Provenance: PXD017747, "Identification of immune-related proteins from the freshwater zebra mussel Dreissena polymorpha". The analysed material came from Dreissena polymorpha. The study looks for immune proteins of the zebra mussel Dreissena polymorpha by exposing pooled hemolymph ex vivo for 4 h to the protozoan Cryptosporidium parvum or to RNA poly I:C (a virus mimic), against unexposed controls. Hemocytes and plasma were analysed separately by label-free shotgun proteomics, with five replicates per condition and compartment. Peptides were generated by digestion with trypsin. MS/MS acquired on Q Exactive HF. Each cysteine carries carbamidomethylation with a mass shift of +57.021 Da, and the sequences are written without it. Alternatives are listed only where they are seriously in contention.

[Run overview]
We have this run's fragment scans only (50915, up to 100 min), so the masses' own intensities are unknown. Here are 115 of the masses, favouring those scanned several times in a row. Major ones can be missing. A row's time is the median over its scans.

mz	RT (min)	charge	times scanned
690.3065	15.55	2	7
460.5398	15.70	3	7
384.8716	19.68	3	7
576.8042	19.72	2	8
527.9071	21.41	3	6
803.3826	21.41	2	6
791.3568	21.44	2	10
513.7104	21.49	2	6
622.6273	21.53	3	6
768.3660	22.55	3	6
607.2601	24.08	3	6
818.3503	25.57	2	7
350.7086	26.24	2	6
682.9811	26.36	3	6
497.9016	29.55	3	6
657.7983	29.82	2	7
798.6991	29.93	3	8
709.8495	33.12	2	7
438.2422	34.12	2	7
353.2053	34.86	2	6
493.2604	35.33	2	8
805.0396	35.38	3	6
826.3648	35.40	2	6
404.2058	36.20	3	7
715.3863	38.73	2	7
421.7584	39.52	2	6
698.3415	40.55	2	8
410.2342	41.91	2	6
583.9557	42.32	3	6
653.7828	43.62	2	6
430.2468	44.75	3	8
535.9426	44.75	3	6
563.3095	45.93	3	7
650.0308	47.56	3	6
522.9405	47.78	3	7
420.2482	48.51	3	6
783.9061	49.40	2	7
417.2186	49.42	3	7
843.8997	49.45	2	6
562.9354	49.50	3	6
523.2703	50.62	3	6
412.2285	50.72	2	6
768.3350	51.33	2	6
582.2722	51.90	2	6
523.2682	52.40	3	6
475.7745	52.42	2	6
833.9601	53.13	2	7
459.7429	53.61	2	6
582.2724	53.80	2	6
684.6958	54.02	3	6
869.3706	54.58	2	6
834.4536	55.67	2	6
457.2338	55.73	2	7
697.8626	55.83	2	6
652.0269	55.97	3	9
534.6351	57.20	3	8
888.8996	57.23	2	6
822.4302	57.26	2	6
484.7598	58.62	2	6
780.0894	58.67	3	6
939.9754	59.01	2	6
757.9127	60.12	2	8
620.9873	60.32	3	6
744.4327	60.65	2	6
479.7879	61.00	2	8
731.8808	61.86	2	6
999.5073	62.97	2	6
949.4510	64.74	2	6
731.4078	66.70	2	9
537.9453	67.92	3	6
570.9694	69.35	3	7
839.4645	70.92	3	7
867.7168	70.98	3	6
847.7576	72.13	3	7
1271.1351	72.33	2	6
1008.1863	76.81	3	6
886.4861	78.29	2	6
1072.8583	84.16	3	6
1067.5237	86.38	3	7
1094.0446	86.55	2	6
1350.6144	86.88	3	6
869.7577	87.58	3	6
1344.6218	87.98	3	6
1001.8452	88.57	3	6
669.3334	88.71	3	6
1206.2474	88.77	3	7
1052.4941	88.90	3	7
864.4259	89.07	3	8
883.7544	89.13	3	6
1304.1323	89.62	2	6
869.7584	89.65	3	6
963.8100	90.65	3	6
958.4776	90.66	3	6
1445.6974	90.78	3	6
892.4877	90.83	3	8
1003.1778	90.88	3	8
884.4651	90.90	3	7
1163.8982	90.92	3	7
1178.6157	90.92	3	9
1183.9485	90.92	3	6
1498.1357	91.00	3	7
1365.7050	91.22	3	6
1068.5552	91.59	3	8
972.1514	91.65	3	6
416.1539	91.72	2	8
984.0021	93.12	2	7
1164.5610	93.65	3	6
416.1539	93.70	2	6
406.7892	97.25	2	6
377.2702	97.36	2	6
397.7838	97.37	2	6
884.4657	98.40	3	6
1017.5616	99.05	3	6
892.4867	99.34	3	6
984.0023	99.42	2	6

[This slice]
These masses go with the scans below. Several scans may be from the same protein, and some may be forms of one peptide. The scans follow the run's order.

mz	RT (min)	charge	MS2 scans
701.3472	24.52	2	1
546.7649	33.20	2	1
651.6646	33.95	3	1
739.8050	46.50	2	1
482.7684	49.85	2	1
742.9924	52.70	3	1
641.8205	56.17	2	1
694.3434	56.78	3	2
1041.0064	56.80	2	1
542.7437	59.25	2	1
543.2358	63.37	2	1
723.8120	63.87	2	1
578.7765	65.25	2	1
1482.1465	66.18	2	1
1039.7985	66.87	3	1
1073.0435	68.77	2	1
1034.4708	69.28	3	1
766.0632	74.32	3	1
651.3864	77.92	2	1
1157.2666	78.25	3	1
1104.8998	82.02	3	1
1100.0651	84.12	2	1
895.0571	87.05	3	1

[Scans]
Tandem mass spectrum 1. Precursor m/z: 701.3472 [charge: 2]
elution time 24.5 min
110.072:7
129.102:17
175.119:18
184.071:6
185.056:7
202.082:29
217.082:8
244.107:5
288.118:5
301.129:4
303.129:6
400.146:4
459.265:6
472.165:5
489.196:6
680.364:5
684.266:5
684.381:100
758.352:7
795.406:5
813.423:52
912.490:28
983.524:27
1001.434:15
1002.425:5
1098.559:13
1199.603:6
Peak identities:
y1	175.119
y8	983.524
y9	1098.559
y10	1199.603
b2	202.082
b3	303.129
b2-H2O	184.071
b2-NH3	185.056
b4-H2O	400.146
Matches:
1) SNTDKYLAM(ox)SVR as its M+1 isotope - 90%
Protein: NACHT domain-containing protein (DPMN_194741, A0A9D3Y5J9)

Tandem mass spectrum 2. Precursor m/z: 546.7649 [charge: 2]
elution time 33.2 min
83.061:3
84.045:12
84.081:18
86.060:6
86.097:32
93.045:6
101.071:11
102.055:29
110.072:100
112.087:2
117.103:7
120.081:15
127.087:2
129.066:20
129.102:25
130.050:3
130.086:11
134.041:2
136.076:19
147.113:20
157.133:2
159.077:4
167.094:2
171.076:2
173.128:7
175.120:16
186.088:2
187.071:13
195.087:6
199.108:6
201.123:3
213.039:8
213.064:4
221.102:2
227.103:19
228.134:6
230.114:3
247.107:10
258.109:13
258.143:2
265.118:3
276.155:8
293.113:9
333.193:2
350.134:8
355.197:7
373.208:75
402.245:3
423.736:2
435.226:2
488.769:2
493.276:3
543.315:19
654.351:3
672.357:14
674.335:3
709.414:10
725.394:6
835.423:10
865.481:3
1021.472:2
Peak identities:
y1	147.113
y2	276.155
y3	373.208
y5	543.315
y6	672.357
y7	835.423
b2	129.066
b3	258.109
y1-H2O	129.102
y1-NH3	130.086
y2-H2O	258.143
y3-H2O	355.197
y6-H2O	654.351
a2	101.071
a3	230.114
internal GE-CO	159.077
internal GE	187.071
internal PE-CO	199.108
internal PE	227.103
internal EY-CO	265.118
internal EY	293.113
internal GEY	350.134
imm E-H2O	84.045
imm K-NH3	84.081
imm L/I	86.097
imm E	102.055
imm Y	136.076
Matches:
1) AGEYEGLPEK - 99%
Protein: Formimidoyltransferase-cyclodeaminase (DPMN_065497, A0A9D3YTN5)

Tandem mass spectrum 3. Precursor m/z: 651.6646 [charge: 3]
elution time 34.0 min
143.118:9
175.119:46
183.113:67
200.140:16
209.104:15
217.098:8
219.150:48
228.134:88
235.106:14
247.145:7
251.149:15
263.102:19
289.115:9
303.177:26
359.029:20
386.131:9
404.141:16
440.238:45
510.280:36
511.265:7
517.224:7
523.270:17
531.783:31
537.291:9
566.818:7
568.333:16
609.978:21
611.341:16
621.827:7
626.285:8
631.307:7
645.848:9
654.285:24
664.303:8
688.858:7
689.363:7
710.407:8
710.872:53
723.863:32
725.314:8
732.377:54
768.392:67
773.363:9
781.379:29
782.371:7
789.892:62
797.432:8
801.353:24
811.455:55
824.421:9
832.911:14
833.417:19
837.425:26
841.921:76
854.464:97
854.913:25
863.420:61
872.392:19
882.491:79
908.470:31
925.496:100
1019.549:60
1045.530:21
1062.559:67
Peak identities: -
Matches: unassigned

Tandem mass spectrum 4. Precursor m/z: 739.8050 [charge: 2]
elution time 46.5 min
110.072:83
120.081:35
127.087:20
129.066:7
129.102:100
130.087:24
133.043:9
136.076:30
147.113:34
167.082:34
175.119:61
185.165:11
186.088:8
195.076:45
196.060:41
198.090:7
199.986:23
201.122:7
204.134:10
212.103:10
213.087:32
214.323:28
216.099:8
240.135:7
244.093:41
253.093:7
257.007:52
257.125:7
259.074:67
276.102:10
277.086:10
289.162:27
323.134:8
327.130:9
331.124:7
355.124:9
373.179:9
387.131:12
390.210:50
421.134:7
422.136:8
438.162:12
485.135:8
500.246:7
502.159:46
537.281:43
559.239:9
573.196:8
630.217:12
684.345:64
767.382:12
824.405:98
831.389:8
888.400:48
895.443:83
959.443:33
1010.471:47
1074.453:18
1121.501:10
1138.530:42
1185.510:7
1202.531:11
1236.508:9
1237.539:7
Peak identities:
y1	175.119
y2	289.162
y3	390.210
y4	537.281
y5	684.345
y6	831.389
y7	888.400
y8	959.443
y9	1074.453
y10	1202.531
b2	277.086
y3-NH3	373.179
y6-CH4SO	767.382
y7-CH4SO	824.405
y8-CH4SO	895.443
y9-CH4SO	1010.471
y10-CH4SO	1138.530
y10-NH3	1185.510
b2-CH4SO	213.087
b2-H2O	259.074
b3-H2O	387.131
b4-H2O	502.159
b5-H2O	573.196
b6-H2O	630.217
internal DAG	244.093
internal AGM(ox)	276.102
imm F	120.081
Matches:
1) EM(ox)QDAGM(ox)FFTNR - 99%
Protein: CAP N-terminal domain-containing protein (DPMN_070863, A0A9D3Z251)

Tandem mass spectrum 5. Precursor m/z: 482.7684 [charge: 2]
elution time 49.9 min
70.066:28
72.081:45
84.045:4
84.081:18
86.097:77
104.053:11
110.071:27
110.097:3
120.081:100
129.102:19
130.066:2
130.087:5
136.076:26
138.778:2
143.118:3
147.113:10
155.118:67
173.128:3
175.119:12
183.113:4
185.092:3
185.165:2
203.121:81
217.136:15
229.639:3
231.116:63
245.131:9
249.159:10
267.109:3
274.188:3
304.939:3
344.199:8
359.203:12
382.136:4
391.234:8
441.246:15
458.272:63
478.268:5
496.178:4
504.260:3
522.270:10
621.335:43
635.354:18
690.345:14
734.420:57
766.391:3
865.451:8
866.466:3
Peak identities:
y2	274.188
y4	458.272
y4(2+)	229.639
y5	621.335
y6	734.420
y7	865.451
b2	231.116
b3	344.199
y4-NH3	441.246
y6-NH3(2+)	359.203
a2	203.121
internal PS	185.092
internal ML-CO	217.136
internal ML	245.131
imm P	70.066
imm V	72.081
imm L/I	86.097
imm M	104.053
imm Y	136.076
Matches:
1) VMLYPSRV - 98%
Protein: Large ribosomal subunit protein eL33 (DPMN_140198, A0A9D4G7Q7)

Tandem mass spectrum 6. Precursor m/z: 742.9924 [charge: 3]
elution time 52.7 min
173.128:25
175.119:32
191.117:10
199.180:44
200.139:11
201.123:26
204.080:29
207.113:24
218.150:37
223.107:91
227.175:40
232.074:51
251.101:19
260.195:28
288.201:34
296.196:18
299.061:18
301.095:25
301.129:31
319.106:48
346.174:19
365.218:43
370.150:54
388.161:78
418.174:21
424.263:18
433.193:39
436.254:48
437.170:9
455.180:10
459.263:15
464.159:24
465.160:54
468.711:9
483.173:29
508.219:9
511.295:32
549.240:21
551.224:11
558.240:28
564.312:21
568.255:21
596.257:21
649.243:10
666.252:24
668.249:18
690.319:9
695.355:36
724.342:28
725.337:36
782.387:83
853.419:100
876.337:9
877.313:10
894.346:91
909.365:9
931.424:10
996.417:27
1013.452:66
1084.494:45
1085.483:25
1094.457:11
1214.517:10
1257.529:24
Peak identities: -
Matches: no reliable match

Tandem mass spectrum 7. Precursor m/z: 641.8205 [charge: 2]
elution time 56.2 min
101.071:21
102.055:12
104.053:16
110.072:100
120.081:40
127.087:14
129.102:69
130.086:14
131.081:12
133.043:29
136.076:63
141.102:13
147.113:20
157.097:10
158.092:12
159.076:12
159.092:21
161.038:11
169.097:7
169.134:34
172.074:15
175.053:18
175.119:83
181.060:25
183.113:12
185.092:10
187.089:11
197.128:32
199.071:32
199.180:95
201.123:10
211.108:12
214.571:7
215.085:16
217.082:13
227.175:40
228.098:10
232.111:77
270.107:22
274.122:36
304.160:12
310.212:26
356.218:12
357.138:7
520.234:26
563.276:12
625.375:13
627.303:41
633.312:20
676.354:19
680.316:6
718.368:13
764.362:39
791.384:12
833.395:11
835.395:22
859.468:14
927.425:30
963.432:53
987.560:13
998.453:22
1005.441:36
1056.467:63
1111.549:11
Peak identities:
y1	175.119
y2	304.160
y4	520.234
y6	764.362
y7	927.425
y8	1056.467
b2	227.175
b3	356.218
y1-NH3	158.092
a2	199.180
imm E	102.055
imm M	104.053
imm Y	136.076
Matches:
1) IIEYMISEER - 99%
Protein: Formimidoyltransferase-cyclodeaminase (DPMN_065497, A0A9D3YTN5)

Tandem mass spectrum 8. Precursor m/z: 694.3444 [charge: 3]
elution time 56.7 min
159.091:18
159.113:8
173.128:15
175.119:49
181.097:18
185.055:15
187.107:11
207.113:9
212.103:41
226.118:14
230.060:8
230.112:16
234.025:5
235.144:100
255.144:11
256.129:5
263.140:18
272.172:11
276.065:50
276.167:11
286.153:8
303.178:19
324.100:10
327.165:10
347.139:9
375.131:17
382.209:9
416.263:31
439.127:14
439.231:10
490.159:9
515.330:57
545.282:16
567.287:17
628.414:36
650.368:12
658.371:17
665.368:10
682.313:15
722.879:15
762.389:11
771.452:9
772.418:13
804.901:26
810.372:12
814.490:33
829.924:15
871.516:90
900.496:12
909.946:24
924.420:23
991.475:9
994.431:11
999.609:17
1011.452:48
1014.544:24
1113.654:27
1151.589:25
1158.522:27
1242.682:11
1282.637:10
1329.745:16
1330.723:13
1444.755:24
Peak identities:
y1	175.119
y2	303.178
y3	416.263
y4	515.330
y5	628.414
y6	814.490
y7	871.516
y8	999.609
y9	1113.654
y11(2+)	665.368
y12	1444.755
y12(2+)	722.879
y13(2+)	772.418
y14(2+)	829.924
y15(2+)	909.946
y16(2+)	991.475
b2	263.140
y2-NH3	286.153
a2	235.144
internal CD	276.065
internal YC	324.100
internal CDV	375.131
internal YCD	439.127
internal CDVD	490.159
imm W	159.091
Matches:
1) VYCDVDSENKGWIVIQR - 99%
Protein: Fibrinogen C-terminal domain-containing protein (DPMN_145812, A0A9D4J1J3)

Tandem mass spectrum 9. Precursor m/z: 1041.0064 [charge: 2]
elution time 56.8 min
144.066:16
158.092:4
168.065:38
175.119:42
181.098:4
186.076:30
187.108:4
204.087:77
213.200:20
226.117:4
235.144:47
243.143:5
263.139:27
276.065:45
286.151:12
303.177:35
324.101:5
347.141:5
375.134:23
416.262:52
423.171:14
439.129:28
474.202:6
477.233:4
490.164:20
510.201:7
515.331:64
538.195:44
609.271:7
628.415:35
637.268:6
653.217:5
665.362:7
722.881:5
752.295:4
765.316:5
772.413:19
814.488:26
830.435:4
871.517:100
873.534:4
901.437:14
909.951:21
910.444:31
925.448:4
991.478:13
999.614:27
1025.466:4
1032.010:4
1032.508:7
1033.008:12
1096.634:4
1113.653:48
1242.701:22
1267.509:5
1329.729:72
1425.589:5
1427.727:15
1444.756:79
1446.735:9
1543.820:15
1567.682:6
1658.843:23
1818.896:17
The same neutral mass as scan 8, in a different charge state and at about the same time. The peaks in common include that scan's y8, y9, y11(2+), y12, y12(2+), y13(2+), y15(2+) and y16(2+).
Peak identities:
y1	175.119
y2	303.177
y3	416.262
y4	515.331
y5	628.415
y6	814.488
y7	871.517
y8	999.614
y9	1113.653
y10	1242.701
y11	1329.729
y11(2+)	665.362
y12	1444.756
y12(2+)	722.881
y13	1543.820
y13(2+)	772.413
y14	1658.843
y15	1818.896
y15(2+)	909.951
y16(2+)	991.478
b2	263.139
b3	423.171
b4	538.195
b5	637.268
b6	752.295
b11	1267.509
y1-NH3	158.092
y2-NH3	286.151
y9-NH3	1096.634
y12-NH3	1427.727
y15-NH3(2+)	901.437
a2	235.144
a4	510.201
a5	609.271
precursor-H2O(2+)	1032.010
precursor-NH3(2+)	1032.508
internal NK	243.143
internal CD	276.065
internal YC	324.101
internal CDV	375.134
internal YCD	439.129
internal CDVD	490.164
precursor-NH3(2+) isotope	1033.008
Matches:
1) VYCDVDSENKGWIVIQR - 99%
Protein: Fibrinogen C-terminal domain-containing protein (DPMN_145812, A0A9D4J1J3)

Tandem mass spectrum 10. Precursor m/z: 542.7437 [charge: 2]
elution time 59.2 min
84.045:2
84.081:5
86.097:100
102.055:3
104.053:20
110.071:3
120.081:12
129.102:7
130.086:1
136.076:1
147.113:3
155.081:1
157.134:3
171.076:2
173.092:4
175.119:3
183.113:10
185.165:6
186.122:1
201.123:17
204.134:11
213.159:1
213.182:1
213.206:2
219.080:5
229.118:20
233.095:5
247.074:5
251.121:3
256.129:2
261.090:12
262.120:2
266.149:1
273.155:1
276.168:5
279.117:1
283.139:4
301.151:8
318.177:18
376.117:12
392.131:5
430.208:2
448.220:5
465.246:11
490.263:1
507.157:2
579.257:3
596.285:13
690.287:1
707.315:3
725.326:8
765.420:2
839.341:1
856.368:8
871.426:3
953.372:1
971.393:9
Peak identities:
y1	147.113
y2	204.134
y3	318.177
y4	465.246
y5	596.285
y6	725.326
y7	856.368
y8	971.393
b2	229.118
y1-H2O	129.102
y1-NH3	130.086
y2-H2O	186.122
y3-NH3	301.151
y4-NH3	448.220
y5-NH3	579.257
y6-H2O	707.315
y7-NH3	839.341
a2	201.123
internal DM-CO	219.080
internal ME-CO	233.095
internal DM	247.074
internal MF-CO	251.121
internal ME	261.090
internal FN	262.120
internal MF	279.117
internal DME	376.117
internal MEM	392.131
internal DMEM	507.157
imm E-H2O	84.045
imm K-NH3	84.081
imm L/I	86.097
imm E	102.055
imm M	104.053
imm F	120.081
Matches:
1) IDMEMFNGK - 99%
Protein: Fibrinogen C-terminal domain-containing protein (DPMN_145812, A0A9D4J1J3)

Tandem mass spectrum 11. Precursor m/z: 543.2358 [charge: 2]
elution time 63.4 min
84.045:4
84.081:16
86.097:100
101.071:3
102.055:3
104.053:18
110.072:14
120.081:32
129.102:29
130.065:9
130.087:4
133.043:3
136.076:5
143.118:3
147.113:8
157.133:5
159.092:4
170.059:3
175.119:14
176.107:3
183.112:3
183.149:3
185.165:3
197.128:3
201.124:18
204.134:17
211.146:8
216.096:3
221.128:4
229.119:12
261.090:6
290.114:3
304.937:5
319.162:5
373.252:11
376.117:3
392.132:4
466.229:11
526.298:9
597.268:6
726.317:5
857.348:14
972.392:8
Against scan 10, the neutral mass is about 0.98 Da heavier. Recurring here: scan 10's b2, y1 and y2. Moved by the same mass: scan 10's y3 to 319.162, y4 to 466.229, y5 to 597.268, y6 to 726.317, y7 to 857.348.
Peak identities:
y1	147.113
y2	204.134
y3	319.162
y4	466.229
y5	597.268
y6	726.317
y7	857.348
y8	972.392
b2	229.119
y1-H2O	129.102
y1-NH3	130.087
a2	201.124
internal ME	261.090
internal DME	376.117
internal MEM	392.132
imm E-H2O	84.045
imm K-NH3	84.081
imm L/I	86.097
imm E	102.055
imm M	104.053
imm F	120.081
Matches:
1) IDMEMFN(deam)GK - 99%
Protein: Fibrinogen C-terminal domain-containing protein (DPMN_145812, A0A9D4J1J3)

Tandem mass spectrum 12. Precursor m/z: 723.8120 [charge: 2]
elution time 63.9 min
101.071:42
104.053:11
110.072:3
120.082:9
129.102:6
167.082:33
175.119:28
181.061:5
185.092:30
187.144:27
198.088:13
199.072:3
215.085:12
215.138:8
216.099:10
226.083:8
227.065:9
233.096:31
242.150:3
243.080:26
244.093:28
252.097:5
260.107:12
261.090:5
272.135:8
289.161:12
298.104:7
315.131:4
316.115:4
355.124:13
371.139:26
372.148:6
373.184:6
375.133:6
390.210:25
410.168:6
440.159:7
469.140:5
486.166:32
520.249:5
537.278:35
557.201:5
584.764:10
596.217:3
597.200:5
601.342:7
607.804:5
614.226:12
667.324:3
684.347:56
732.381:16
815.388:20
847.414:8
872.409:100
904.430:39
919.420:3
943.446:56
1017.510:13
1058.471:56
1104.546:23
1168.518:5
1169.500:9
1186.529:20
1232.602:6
Against scan 4, this peptide measures about 31.99 Da lighter. Shared peaks include scan 4's y1, y2, y3, y4 and y5.
Peak identities:
y1	175.119
y2	289.161
y3	390.210
y4	537.278
y5	684.347
y6	815.388
y7	872.409
y8	943.446
y9	1058.471
y10	1186.529
b2	261.090
y2-NH3	272.135
y3-NH3	373.184
y4-NH3	520.249
y5-NH3	667.324
y10-H2O	1168.518
y10-NH3	1169.500
y10-H2O(2+)	584.764
b2-H2O	243.080
b3-H2O	371.139
b4-H2O	486.166
b5-H2O	557.201
b6-H2O	614.226
a2	233.096
internal TN-H2O	198.088
internal TN	216.099
internal QD	244.093
internal MQ	260.107
internal QDA	315.131
internal MQD	375.133
imm Q	101.071
imm M	104.053
imm F	120.082
Matches:
1) EMQDAGMFFTNR - 99%
Protein: CAP N-terminal domain-containing protein (DPMN_070863, A0A9D3Z251)

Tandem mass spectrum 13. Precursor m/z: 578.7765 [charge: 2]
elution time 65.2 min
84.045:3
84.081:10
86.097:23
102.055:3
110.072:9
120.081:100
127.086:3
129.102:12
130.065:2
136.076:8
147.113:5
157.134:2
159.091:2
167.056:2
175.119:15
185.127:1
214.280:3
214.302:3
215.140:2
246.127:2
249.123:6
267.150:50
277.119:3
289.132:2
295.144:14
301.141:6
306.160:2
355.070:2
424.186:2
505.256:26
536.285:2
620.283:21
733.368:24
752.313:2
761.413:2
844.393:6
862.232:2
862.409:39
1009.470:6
Peak identities:
y1	175.119
y2	306.160
y4	505.256
y5	620.283
y6	733.368
y7	862.409
y8	1009.470
b2	295.144
b3	424.186
y2-NH3	289.132
y7-H2O	844.393
a2	267.150
internal FE-CO	249.123
internal FE	277.119
imm E-H2O	84.045
imm L/I	86.097
imm E	102.055
imm F	120.081
Matches:
1) FFELDAQMR - 99%
Protein: Formimidoyltransferase-cyclodeaminase (DPMN_065497, A0A9D3YTN5)

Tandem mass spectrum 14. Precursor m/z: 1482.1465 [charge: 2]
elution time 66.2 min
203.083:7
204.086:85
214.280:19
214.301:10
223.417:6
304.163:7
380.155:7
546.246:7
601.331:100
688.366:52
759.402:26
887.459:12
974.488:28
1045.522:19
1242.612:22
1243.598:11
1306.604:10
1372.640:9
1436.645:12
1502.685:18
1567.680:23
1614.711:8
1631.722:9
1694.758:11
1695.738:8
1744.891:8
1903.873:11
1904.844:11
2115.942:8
Peak identities:
y2	304.163
y5	601.331
y6	688.366
y7	759.402
y8	887.459
y9	974.488
y10	1045.522
y13	1436.645
y14	1567.680
y15	1695.738
y18	2115.942
b2	203.083
y12-CH4SO	1243.598
y13-CH4SO	1372.640
y17-CH4SO	1904.844
Matches:
1) AMEAGGQTTFCLQMEN(deam)M(ox)ASQASPSIER as its M+1 isotope - 75%
2) AMEAGGQTTFCLQMENM(ox)ASQASPSIER as its M+2 isotope - 10%
The 1 Da shift has two readings: isotope or deamidation.
Protein: Uncharacterized protein (DPMN_108185, A0A9D4K8L4)

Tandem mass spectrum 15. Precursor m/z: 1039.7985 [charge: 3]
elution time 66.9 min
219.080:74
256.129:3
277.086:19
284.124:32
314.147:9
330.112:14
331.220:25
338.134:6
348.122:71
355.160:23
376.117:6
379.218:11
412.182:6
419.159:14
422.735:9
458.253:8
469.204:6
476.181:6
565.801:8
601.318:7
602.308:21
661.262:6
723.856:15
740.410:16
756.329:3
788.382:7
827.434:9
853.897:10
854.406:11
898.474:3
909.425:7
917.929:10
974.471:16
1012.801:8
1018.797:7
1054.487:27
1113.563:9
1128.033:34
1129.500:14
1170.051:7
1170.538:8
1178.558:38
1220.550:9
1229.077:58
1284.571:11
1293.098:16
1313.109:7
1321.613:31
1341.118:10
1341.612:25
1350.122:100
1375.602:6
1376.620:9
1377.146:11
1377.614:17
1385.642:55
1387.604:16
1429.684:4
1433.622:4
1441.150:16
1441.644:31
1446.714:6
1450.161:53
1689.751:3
Peak identities:
y2	331.220
y6(2+)	379.218
y7(2+)	422.735
y8(2+)	458.253
y10(2+)	565.801
y11(2+)	601.318
y13	1446.714
y13(2+)	723.856
y14(2+)	788.382
y15(2+)	853.897
y16(2+)	917.929
y17(2+)	974.471
y18(2+)	1054.487
y21(2+)	1229.077
y22(2+)	1293.098
y23(2+)	1321.613
y24(2+)	1350.122
y25(2+)	1385.642
y26(2+)	1450.161
b2	219.080
b3	348.122
b4	419.159
b5	476.181
b7	661.262
y6-NH3	740.410
y7-NH3	827.434
y8-NH3	898.474
y10-NH3	1113.563
y13-NH3	1429.684
y16-NH3(2+)	909.425
y21-NH3(2+)	1220.550
y24-H2O(2+)	1341.118
y24-NH3(2+)	1341.612
y26-H2O(2+)	1441.150
y26-NH3(2+)	1441.644
b3-CH4SO	284.124
b3-H2O	330.112
b4-CH4SO	355.160
b5-CH4SO	412.182
b6-CH4SO	469.204
internal ASP	256.129
internal M(ox)E	277.086
internal AGGQ	314.147
y15(2+) isotope	854.406
Matches:
1) AM(ox)EAGGQTTFCLQMENMASQASPSIERR - 99%
Protein: Uncharacterized protein (DPMN_108185, A0A9D4K8L4)

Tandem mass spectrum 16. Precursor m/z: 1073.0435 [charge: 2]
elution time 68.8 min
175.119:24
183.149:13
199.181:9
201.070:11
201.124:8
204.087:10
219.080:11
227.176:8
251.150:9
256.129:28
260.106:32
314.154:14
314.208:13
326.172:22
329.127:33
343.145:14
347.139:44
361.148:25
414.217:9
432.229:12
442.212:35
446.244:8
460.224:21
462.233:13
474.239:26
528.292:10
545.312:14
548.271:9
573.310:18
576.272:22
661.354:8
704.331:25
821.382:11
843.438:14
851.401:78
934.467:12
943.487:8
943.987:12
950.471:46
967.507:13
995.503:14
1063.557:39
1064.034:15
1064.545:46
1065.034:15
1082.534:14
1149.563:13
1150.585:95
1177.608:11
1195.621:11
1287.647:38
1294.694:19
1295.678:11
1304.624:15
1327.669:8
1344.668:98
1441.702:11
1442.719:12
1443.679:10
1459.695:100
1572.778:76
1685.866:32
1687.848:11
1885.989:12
Peak identities:
y1	175.119
y4	462.233
y5	576.272
y6	704.331
y7	851.401
y8	950.471
y9	1063.557
y10	1150.585
y11	1287.647
y12	1344.668
y13	1459.695
y14	1572.778
y15	1685.866
y15(2+)	843.438
y17	1885.989
y17(2+)	943.487
b2	260.106
b3	347.139
b4	460.224
b5	573.310
b9	995.503
b10	1082.534
b11	1195.621
b12	1294.694
y13-H2O	1441.702
b3-H2O	329.127
b4-H2O	442.212
b11-H2O	1177.608
a4	432.229
a5	545.312
a9	967.507
precursor-H2O(2+)	1064.034
internal LL-CO	199.181
internal SL	201.124
internal LL	227.176
internal SLL	314.208
internal CSLL	474.239
y17(2+) isotope	943.987
Matches:
1) VCSLLLDGHSLVFQNTGER - 75%

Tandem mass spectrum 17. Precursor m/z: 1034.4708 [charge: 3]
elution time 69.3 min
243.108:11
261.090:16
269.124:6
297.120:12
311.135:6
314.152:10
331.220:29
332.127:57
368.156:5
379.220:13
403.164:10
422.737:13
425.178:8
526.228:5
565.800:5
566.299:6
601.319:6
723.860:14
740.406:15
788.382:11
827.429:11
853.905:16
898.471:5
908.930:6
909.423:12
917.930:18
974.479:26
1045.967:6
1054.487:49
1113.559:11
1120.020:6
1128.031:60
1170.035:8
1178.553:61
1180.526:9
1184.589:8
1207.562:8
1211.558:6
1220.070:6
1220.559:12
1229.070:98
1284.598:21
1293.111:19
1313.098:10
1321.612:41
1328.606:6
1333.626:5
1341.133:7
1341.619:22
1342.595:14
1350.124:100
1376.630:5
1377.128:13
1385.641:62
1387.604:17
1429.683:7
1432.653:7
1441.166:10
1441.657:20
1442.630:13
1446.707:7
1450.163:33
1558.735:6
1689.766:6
Against scan 15, the neutral mass is about 15.98 Da lighter. The peaks in common include scan 15's y17(2+), y18(2+), y21(2+), y22(2+), y23(2+), y24(2+), y25(2+) and y26(2+).
Peak identities:
y2	331.220
y6(2+)	379.220
y7(2+)	422.737
y10(2+)	565.800
y11(2+)	601.319
y13	1446.707
y13(2+)	723.860
y14(2+)	788.382
y15(2+)	853.905
y16(2+)	917.930
y17(2+)	974.479
y18(2+)	1054.487
y19(2+)	1128.031
y20(2+)	1178.553
y21(2+)	1229.070
y22(2+)	1293.111
y23(2+)	1321.612
y24(2+)	1350.124
y25(2+)	1385.641
y26(2+)	1450.163
b3	332.127
b4	403.164
y6-NH3	740.406
y7-NH3	827.429
y8-NH3	898.471
y10-NH3	1113.559
y13-NH3	1429.683
y14-NH3	1558.735
y15-NH3	1689.766
y16-H2O(2+)	908.930
y16-NH3(2+)	909.423
y18-NH3(2+)	1045.967
y20-NH3(2+)	1170.035
y21-H2O(2+)	1220.070
y21-NH3(2+)	1220.559
y22-NH3(2+)	1284.598
y23-NH3(2+)	1313.098
y24-NH3(2+)	1341.619
y25-H2O(2+)	1376.630
y25-NH3(2+)	1377.128
y26-H2O(2+)	1441.166
y26-NH3(2+)	1441.657
internal GGQ	243.108
internal ME	261.090
y10(2+) isotope	566.299
Matches:
1) AMEAGGQTTFCLQMENMASQASPSIERR - 99%
Protein: Uncharacterized protein (DPMN_108185, A0A9D4K8L4)

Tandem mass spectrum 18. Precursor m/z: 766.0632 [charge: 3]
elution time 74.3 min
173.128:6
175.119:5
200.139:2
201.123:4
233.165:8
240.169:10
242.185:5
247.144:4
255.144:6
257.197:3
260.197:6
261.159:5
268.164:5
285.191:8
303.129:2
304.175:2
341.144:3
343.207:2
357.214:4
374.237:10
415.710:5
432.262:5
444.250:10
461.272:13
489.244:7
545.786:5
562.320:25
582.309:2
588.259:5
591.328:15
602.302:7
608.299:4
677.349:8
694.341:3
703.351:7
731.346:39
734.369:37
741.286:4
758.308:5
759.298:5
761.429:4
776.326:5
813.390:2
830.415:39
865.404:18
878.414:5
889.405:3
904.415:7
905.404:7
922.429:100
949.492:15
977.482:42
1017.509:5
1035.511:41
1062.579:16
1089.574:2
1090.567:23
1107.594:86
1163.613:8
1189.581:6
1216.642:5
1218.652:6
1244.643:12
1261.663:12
Peak identities: -
Matches: unidentified

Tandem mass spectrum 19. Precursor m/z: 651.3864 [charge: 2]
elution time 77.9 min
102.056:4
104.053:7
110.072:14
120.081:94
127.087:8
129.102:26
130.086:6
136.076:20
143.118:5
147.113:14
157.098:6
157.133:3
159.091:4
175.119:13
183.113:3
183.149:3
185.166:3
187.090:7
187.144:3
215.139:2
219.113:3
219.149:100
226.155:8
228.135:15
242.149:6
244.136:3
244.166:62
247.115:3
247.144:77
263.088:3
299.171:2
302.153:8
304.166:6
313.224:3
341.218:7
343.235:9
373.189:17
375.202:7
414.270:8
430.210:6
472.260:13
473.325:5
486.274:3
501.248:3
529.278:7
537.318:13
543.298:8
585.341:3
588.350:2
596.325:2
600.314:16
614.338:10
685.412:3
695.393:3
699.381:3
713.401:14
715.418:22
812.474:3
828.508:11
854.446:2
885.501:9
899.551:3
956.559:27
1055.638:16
Peak identities:
y1	147.113
y2	244.166
y3	343.235
y4	414.270
y7	715.418
y8	828.508
y10	956.559
y11	1055.638
b2	247.144
y1-H2O	129.102
y1-NH3	130.086
y2-H2O	226.155
a2	219.149
internal VG	157.098
internal VGA	228.135
internal GAL	242.149
internal GALG	299.171
internal LGM	302.153
internal FVG	304.166
internal VGAL	341.218
internal ALGM	373.189
internal FVGA	375.202
imm M	104.053
imm F	120.081
Matches:
1) VFVGALGMIAVPK - 99%
Protein: NADPH-dependent FMN reductase-like domain-containing protein (DPMN_187333, A0A9D4DRC7)

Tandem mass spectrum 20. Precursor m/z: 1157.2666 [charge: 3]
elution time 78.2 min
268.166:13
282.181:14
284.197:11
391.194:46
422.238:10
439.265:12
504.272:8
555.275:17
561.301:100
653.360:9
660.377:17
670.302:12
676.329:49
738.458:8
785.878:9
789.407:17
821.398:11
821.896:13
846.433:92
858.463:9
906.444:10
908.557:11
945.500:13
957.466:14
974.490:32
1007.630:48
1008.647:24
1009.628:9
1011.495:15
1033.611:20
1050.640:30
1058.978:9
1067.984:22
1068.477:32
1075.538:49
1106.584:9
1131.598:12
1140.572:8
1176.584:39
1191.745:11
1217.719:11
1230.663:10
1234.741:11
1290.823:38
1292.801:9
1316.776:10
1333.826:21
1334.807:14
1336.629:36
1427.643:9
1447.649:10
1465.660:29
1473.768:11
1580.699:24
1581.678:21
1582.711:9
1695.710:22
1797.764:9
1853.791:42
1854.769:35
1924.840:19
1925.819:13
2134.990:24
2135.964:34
Peak identities:
y6	660.377
y8	858.463
y9	945.500
y11	1131.598
y12	1230.663
y14	1473.768
b14(2+)	785.878
b15(2+)	821.398
b17(2+)	906.444
b15(2+) isotope	821.896
Matches:
1) RQSPMFNHLSGVSEAIGALGWVSVSPTPGPYVK as its M+1 isotope - 90%
Protein: CAP N-terminal domain-containing protein (DPMN_070863, A0A9D3Z251)

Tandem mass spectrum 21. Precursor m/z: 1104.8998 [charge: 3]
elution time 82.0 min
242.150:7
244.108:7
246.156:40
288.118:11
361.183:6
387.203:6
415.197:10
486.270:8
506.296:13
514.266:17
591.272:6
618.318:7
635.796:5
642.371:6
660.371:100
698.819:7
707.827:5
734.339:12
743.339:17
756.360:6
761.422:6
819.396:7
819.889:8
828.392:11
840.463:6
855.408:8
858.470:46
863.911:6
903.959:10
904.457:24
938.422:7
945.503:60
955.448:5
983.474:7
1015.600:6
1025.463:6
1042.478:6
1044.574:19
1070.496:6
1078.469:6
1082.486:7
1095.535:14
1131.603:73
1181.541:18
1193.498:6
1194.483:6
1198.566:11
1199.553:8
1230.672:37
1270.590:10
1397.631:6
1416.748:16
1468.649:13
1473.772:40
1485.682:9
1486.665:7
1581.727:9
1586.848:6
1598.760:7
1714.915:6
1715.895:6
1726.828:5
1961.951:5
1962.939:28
Peak identities:
y4	506.296
y6	660.371
y7	761.422
y8	858.470
y9	945.503
y10	1044.574
y11	1131.603
y12	1230.672
y13	1416.748
y14	1473.772
y15	1586.848
y17	1714.915
b8	955.448
b9	1042.478
b11	1198.566
b13(2+)	707.827
b14	1485.682
b14(2+)	743.339
b15	1598.760
b16(2+)	828.392
b17	1726.828
b17(2+)	863.911
y8-H2O	840.463
b8-NH3	938.422
b11-NH3	1181.541
b11-NH3(2+)	591.272
b13-H2O(2+)	698.819
b14-NH3	1468.649
b14-H2O(2+)	734.339
b15-NH3	1581.727
b16-H2O(2+)	819.396
b16-NH3(2+)	819.889
b17-NH3(2+)	855.408
internal AIG	242.150
internal GW	244.108
internal SEA	288.118
internal PGPY	415.197
internal PGPYV	514.266
Matches:
1) QSPMFNHLSGVSEAIGALGWVSVSPTPGPYVK - 99%
Protein: CAP N-terminal domain-containing protein (DPMN_070863, A0A9D3Z251)

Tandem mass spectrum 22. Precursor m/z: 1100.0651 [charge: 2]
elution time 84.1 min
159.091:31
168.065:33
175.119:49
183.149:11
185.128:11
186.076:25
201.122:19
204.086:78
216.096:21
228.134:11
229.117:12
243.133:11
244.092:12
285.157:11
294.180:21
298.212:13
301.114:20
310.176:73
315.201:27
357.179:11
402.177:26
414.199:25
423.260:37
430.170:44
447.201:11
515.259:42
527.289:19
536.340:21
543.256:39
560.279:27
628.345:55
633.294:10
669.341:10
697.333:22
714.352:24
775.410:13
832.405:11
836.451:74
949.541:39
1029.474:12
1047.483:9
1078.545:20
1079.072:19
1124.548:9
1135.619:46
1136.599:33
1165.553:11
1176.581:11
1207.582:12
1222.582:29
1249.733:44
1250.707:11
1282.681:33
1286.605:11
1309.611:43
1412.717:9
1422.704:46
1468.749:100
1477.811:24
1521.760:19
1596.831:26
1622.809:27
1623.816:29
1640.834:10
Peak identities:
y2	310.176
y3	423.260
y4	536.340
y7	836.451
y8	949.541
y9	1135.619
y10	1282.681
y12	1468.749
b5	447.201
b6	560.279
b15(2+)	832.405
y13-NH3	1622.809
b5-NH3	430.170
b6-NH3	543.256
b7-NH3	714.352
b10-NH3	1047.483
internal GNL	285.157
internal GNE	301.114
internal NEI	357.179
internal LGNE	414.199
imm W	159.091
y13-NH3 isotope	1623.816
Matches:
1) AGFGNLK(carb)GEFWLGNEIIYK - 90%
Protein: Fibrinogen C-terminal domain-containing protein (DPMN_145812, A0A9D4J1J3)

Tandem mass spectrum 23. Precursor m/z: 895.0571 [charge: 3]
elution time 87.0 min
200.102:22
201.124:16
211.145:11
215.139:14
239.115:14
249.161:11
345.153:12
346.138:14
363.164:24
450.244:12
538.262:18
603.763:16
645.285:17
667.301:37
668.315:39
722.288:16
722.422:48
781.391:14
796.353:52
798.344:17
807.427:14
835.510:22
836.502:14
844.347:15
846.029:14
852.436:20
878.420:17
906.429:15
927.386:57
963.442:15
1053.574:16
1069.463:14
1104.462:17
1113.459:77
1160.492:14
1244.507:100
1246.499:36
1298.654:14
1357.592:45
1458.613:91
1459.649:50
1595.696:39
Peak identities:
y4	538.262
y5	667.301
y6	796.353
y7	927.386
y8	1113.459
y9	1244.507
y10	1357.592
y11	1458.613
y12	1595.696
y12(2+)	798.344
y18(2+)	1160.492
b2	200.102
b3	363.164
b3-H2O	345.153
b3-NH3	346.138
b6-NH3	645.285
b9-H2O	1069.463
b10-H2O(2+)	603.763
internal TI	215.139
internal HT	239.115
Matches:
1) QAYLGEDFYHTIMWMEEAYER as its M+1 isotope - 99%
Protein: Prolyl 4-hydroxylase peptide-substrate-binding domain-containing protein (DPMN_025490, A0A9D4LPX4)

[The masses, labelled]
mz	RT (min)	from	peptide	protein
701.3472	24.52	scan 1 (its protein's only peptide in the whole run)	SNTDKYLAM(ox)SVR as its M+1 isotope	NACHT domain-containing protein (A0A9D3Y5J9) (rests on one peptide)
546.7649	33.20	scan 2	AGEYEGLPEK	Formimidoyltransferase-cyclodeaminase (A0A9D3YTN5)
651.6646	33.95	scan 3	unknown	-
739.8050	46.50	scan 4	EM(ox)QDAGM(ox)FFTNR	CAP N-terminal domain-containing protein (A0A9D3Z251)
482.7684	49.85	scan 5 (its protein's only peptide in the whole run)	VMLYPSRV	Large ribosomal subunit protein eL33 (A0A9D4G7Q7) (rests on one peptide)
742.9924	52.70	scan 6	unknown	-
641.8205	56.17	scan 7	IIEYMISEER	Formimidoyltransferase-cyclodeaminase (A0A9D3YTN5)
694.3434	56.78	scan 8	VYCDVDSENKGWIVIQR	Fibrinogen C-terminal domain-containing protein (A0A9D4J1J3)
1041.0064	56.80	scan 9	VYCDVDSENKGWIVIQR	Fibrinogen C-terminal domain-containing protein (A0A9D4J1J3)
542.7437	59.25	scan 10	IDMEMFNGK	Fibrinogen C-terminal domain-containing protein (A0A9D4J1J3)
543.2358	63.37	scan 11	IDMEMFN(deam)GK	Fibrinogen C-terminal domain-containing protein (A0A9D4J1J3)
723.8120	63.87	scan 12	EMQDAGMFFTNR	CAP N-terminal domain-containing protein (A0A9D3Z251)
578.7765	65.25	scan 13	FFELDAQMR	Formimidoyltransferase-cyclodeaminase (A0A9D3YTN5)
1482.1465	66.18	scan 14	AMEAGGQTTFCLQMEN(deam)M(ox)ASQASPSIER as its M+1 isotope (uncertain)	Uncharacterized protein (A0A9D4K8L4)
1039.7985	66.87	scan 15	AM(ox)EAGGQTTFCLQMENMASQASPSIERR	Uncharacterized protein (A0A9D4K8L4)
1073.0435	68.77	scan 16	VCSLLLDGHSLVFQNTGER (uncertain)	-
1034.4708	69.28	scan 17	AMEAGGQTTFCLQMENMASQASPSIERR	Uncharacterized protein (A0A9D4K8L4)
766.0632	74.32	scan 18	unknown	-
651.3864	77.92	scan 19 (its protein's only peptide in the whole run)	VFVGALGMIAVPK	NADPH-dependent FMN reductase-like domain-containing protein (A0A9D4DRC7) (rests on one peptide)
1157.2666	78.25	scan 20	RQSPMFNHLSGVSEAIGALGWVSVSPTPGPYVK as its M+1 isotope	CAP N-terminal domain-containing protein (A0A9D3Z251)
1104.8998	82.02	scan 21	QSPMFNHLSGVSEAIGALGWVSVSPTPGPYVK	CAP N-terminal domain-containing protein (A0A9D3Z251)
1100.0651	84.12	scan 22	AGFGNLK(carb)GEFWLGNEIIYK	Fibrinogen C-terminal domain-containing protein (A0A9D4J1J3)
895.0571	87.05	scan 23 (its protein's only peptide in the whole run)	QAYLGEDFYHTIMWMEEAYER as its M+1 isotope	Prolyl 4-hydroxylase peptide-substrate-binding domain-containing protein (A0A9D4LPX4) (rests on one peptide)

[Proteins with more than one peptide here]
- Scans 2, 7 and 13: 3 peptides of Formimidoyltransferase-cyclodeaminase (DPMN_065497, A0A9D3YTN5). These scans cover residues 143-152, 321-330 and 383-391 of its 540 residues.
- Scans 4, 12, 20 and 21: 3 peptides of CAP N-terminal domain-containing protein (DPMN_070863, A0A9D3Z251). These scans cover residues 289-333 of its 519 residues.
- Scans 8, 9, 10, 11 and 22: 3 peptides of Fibrinogen C-terminal domain-containing protein (DPMN_145812, A0A9D4J1J3). These scans cover residues 127-143, 160-178 and 189-197 of its 309 residues.
- Scans 14, 15 and 17: 2 peptides of Uncharacterized protein (DPMN_108185, A0A9D4K8L4). These scans cover residues 4-31 of its 67 residues.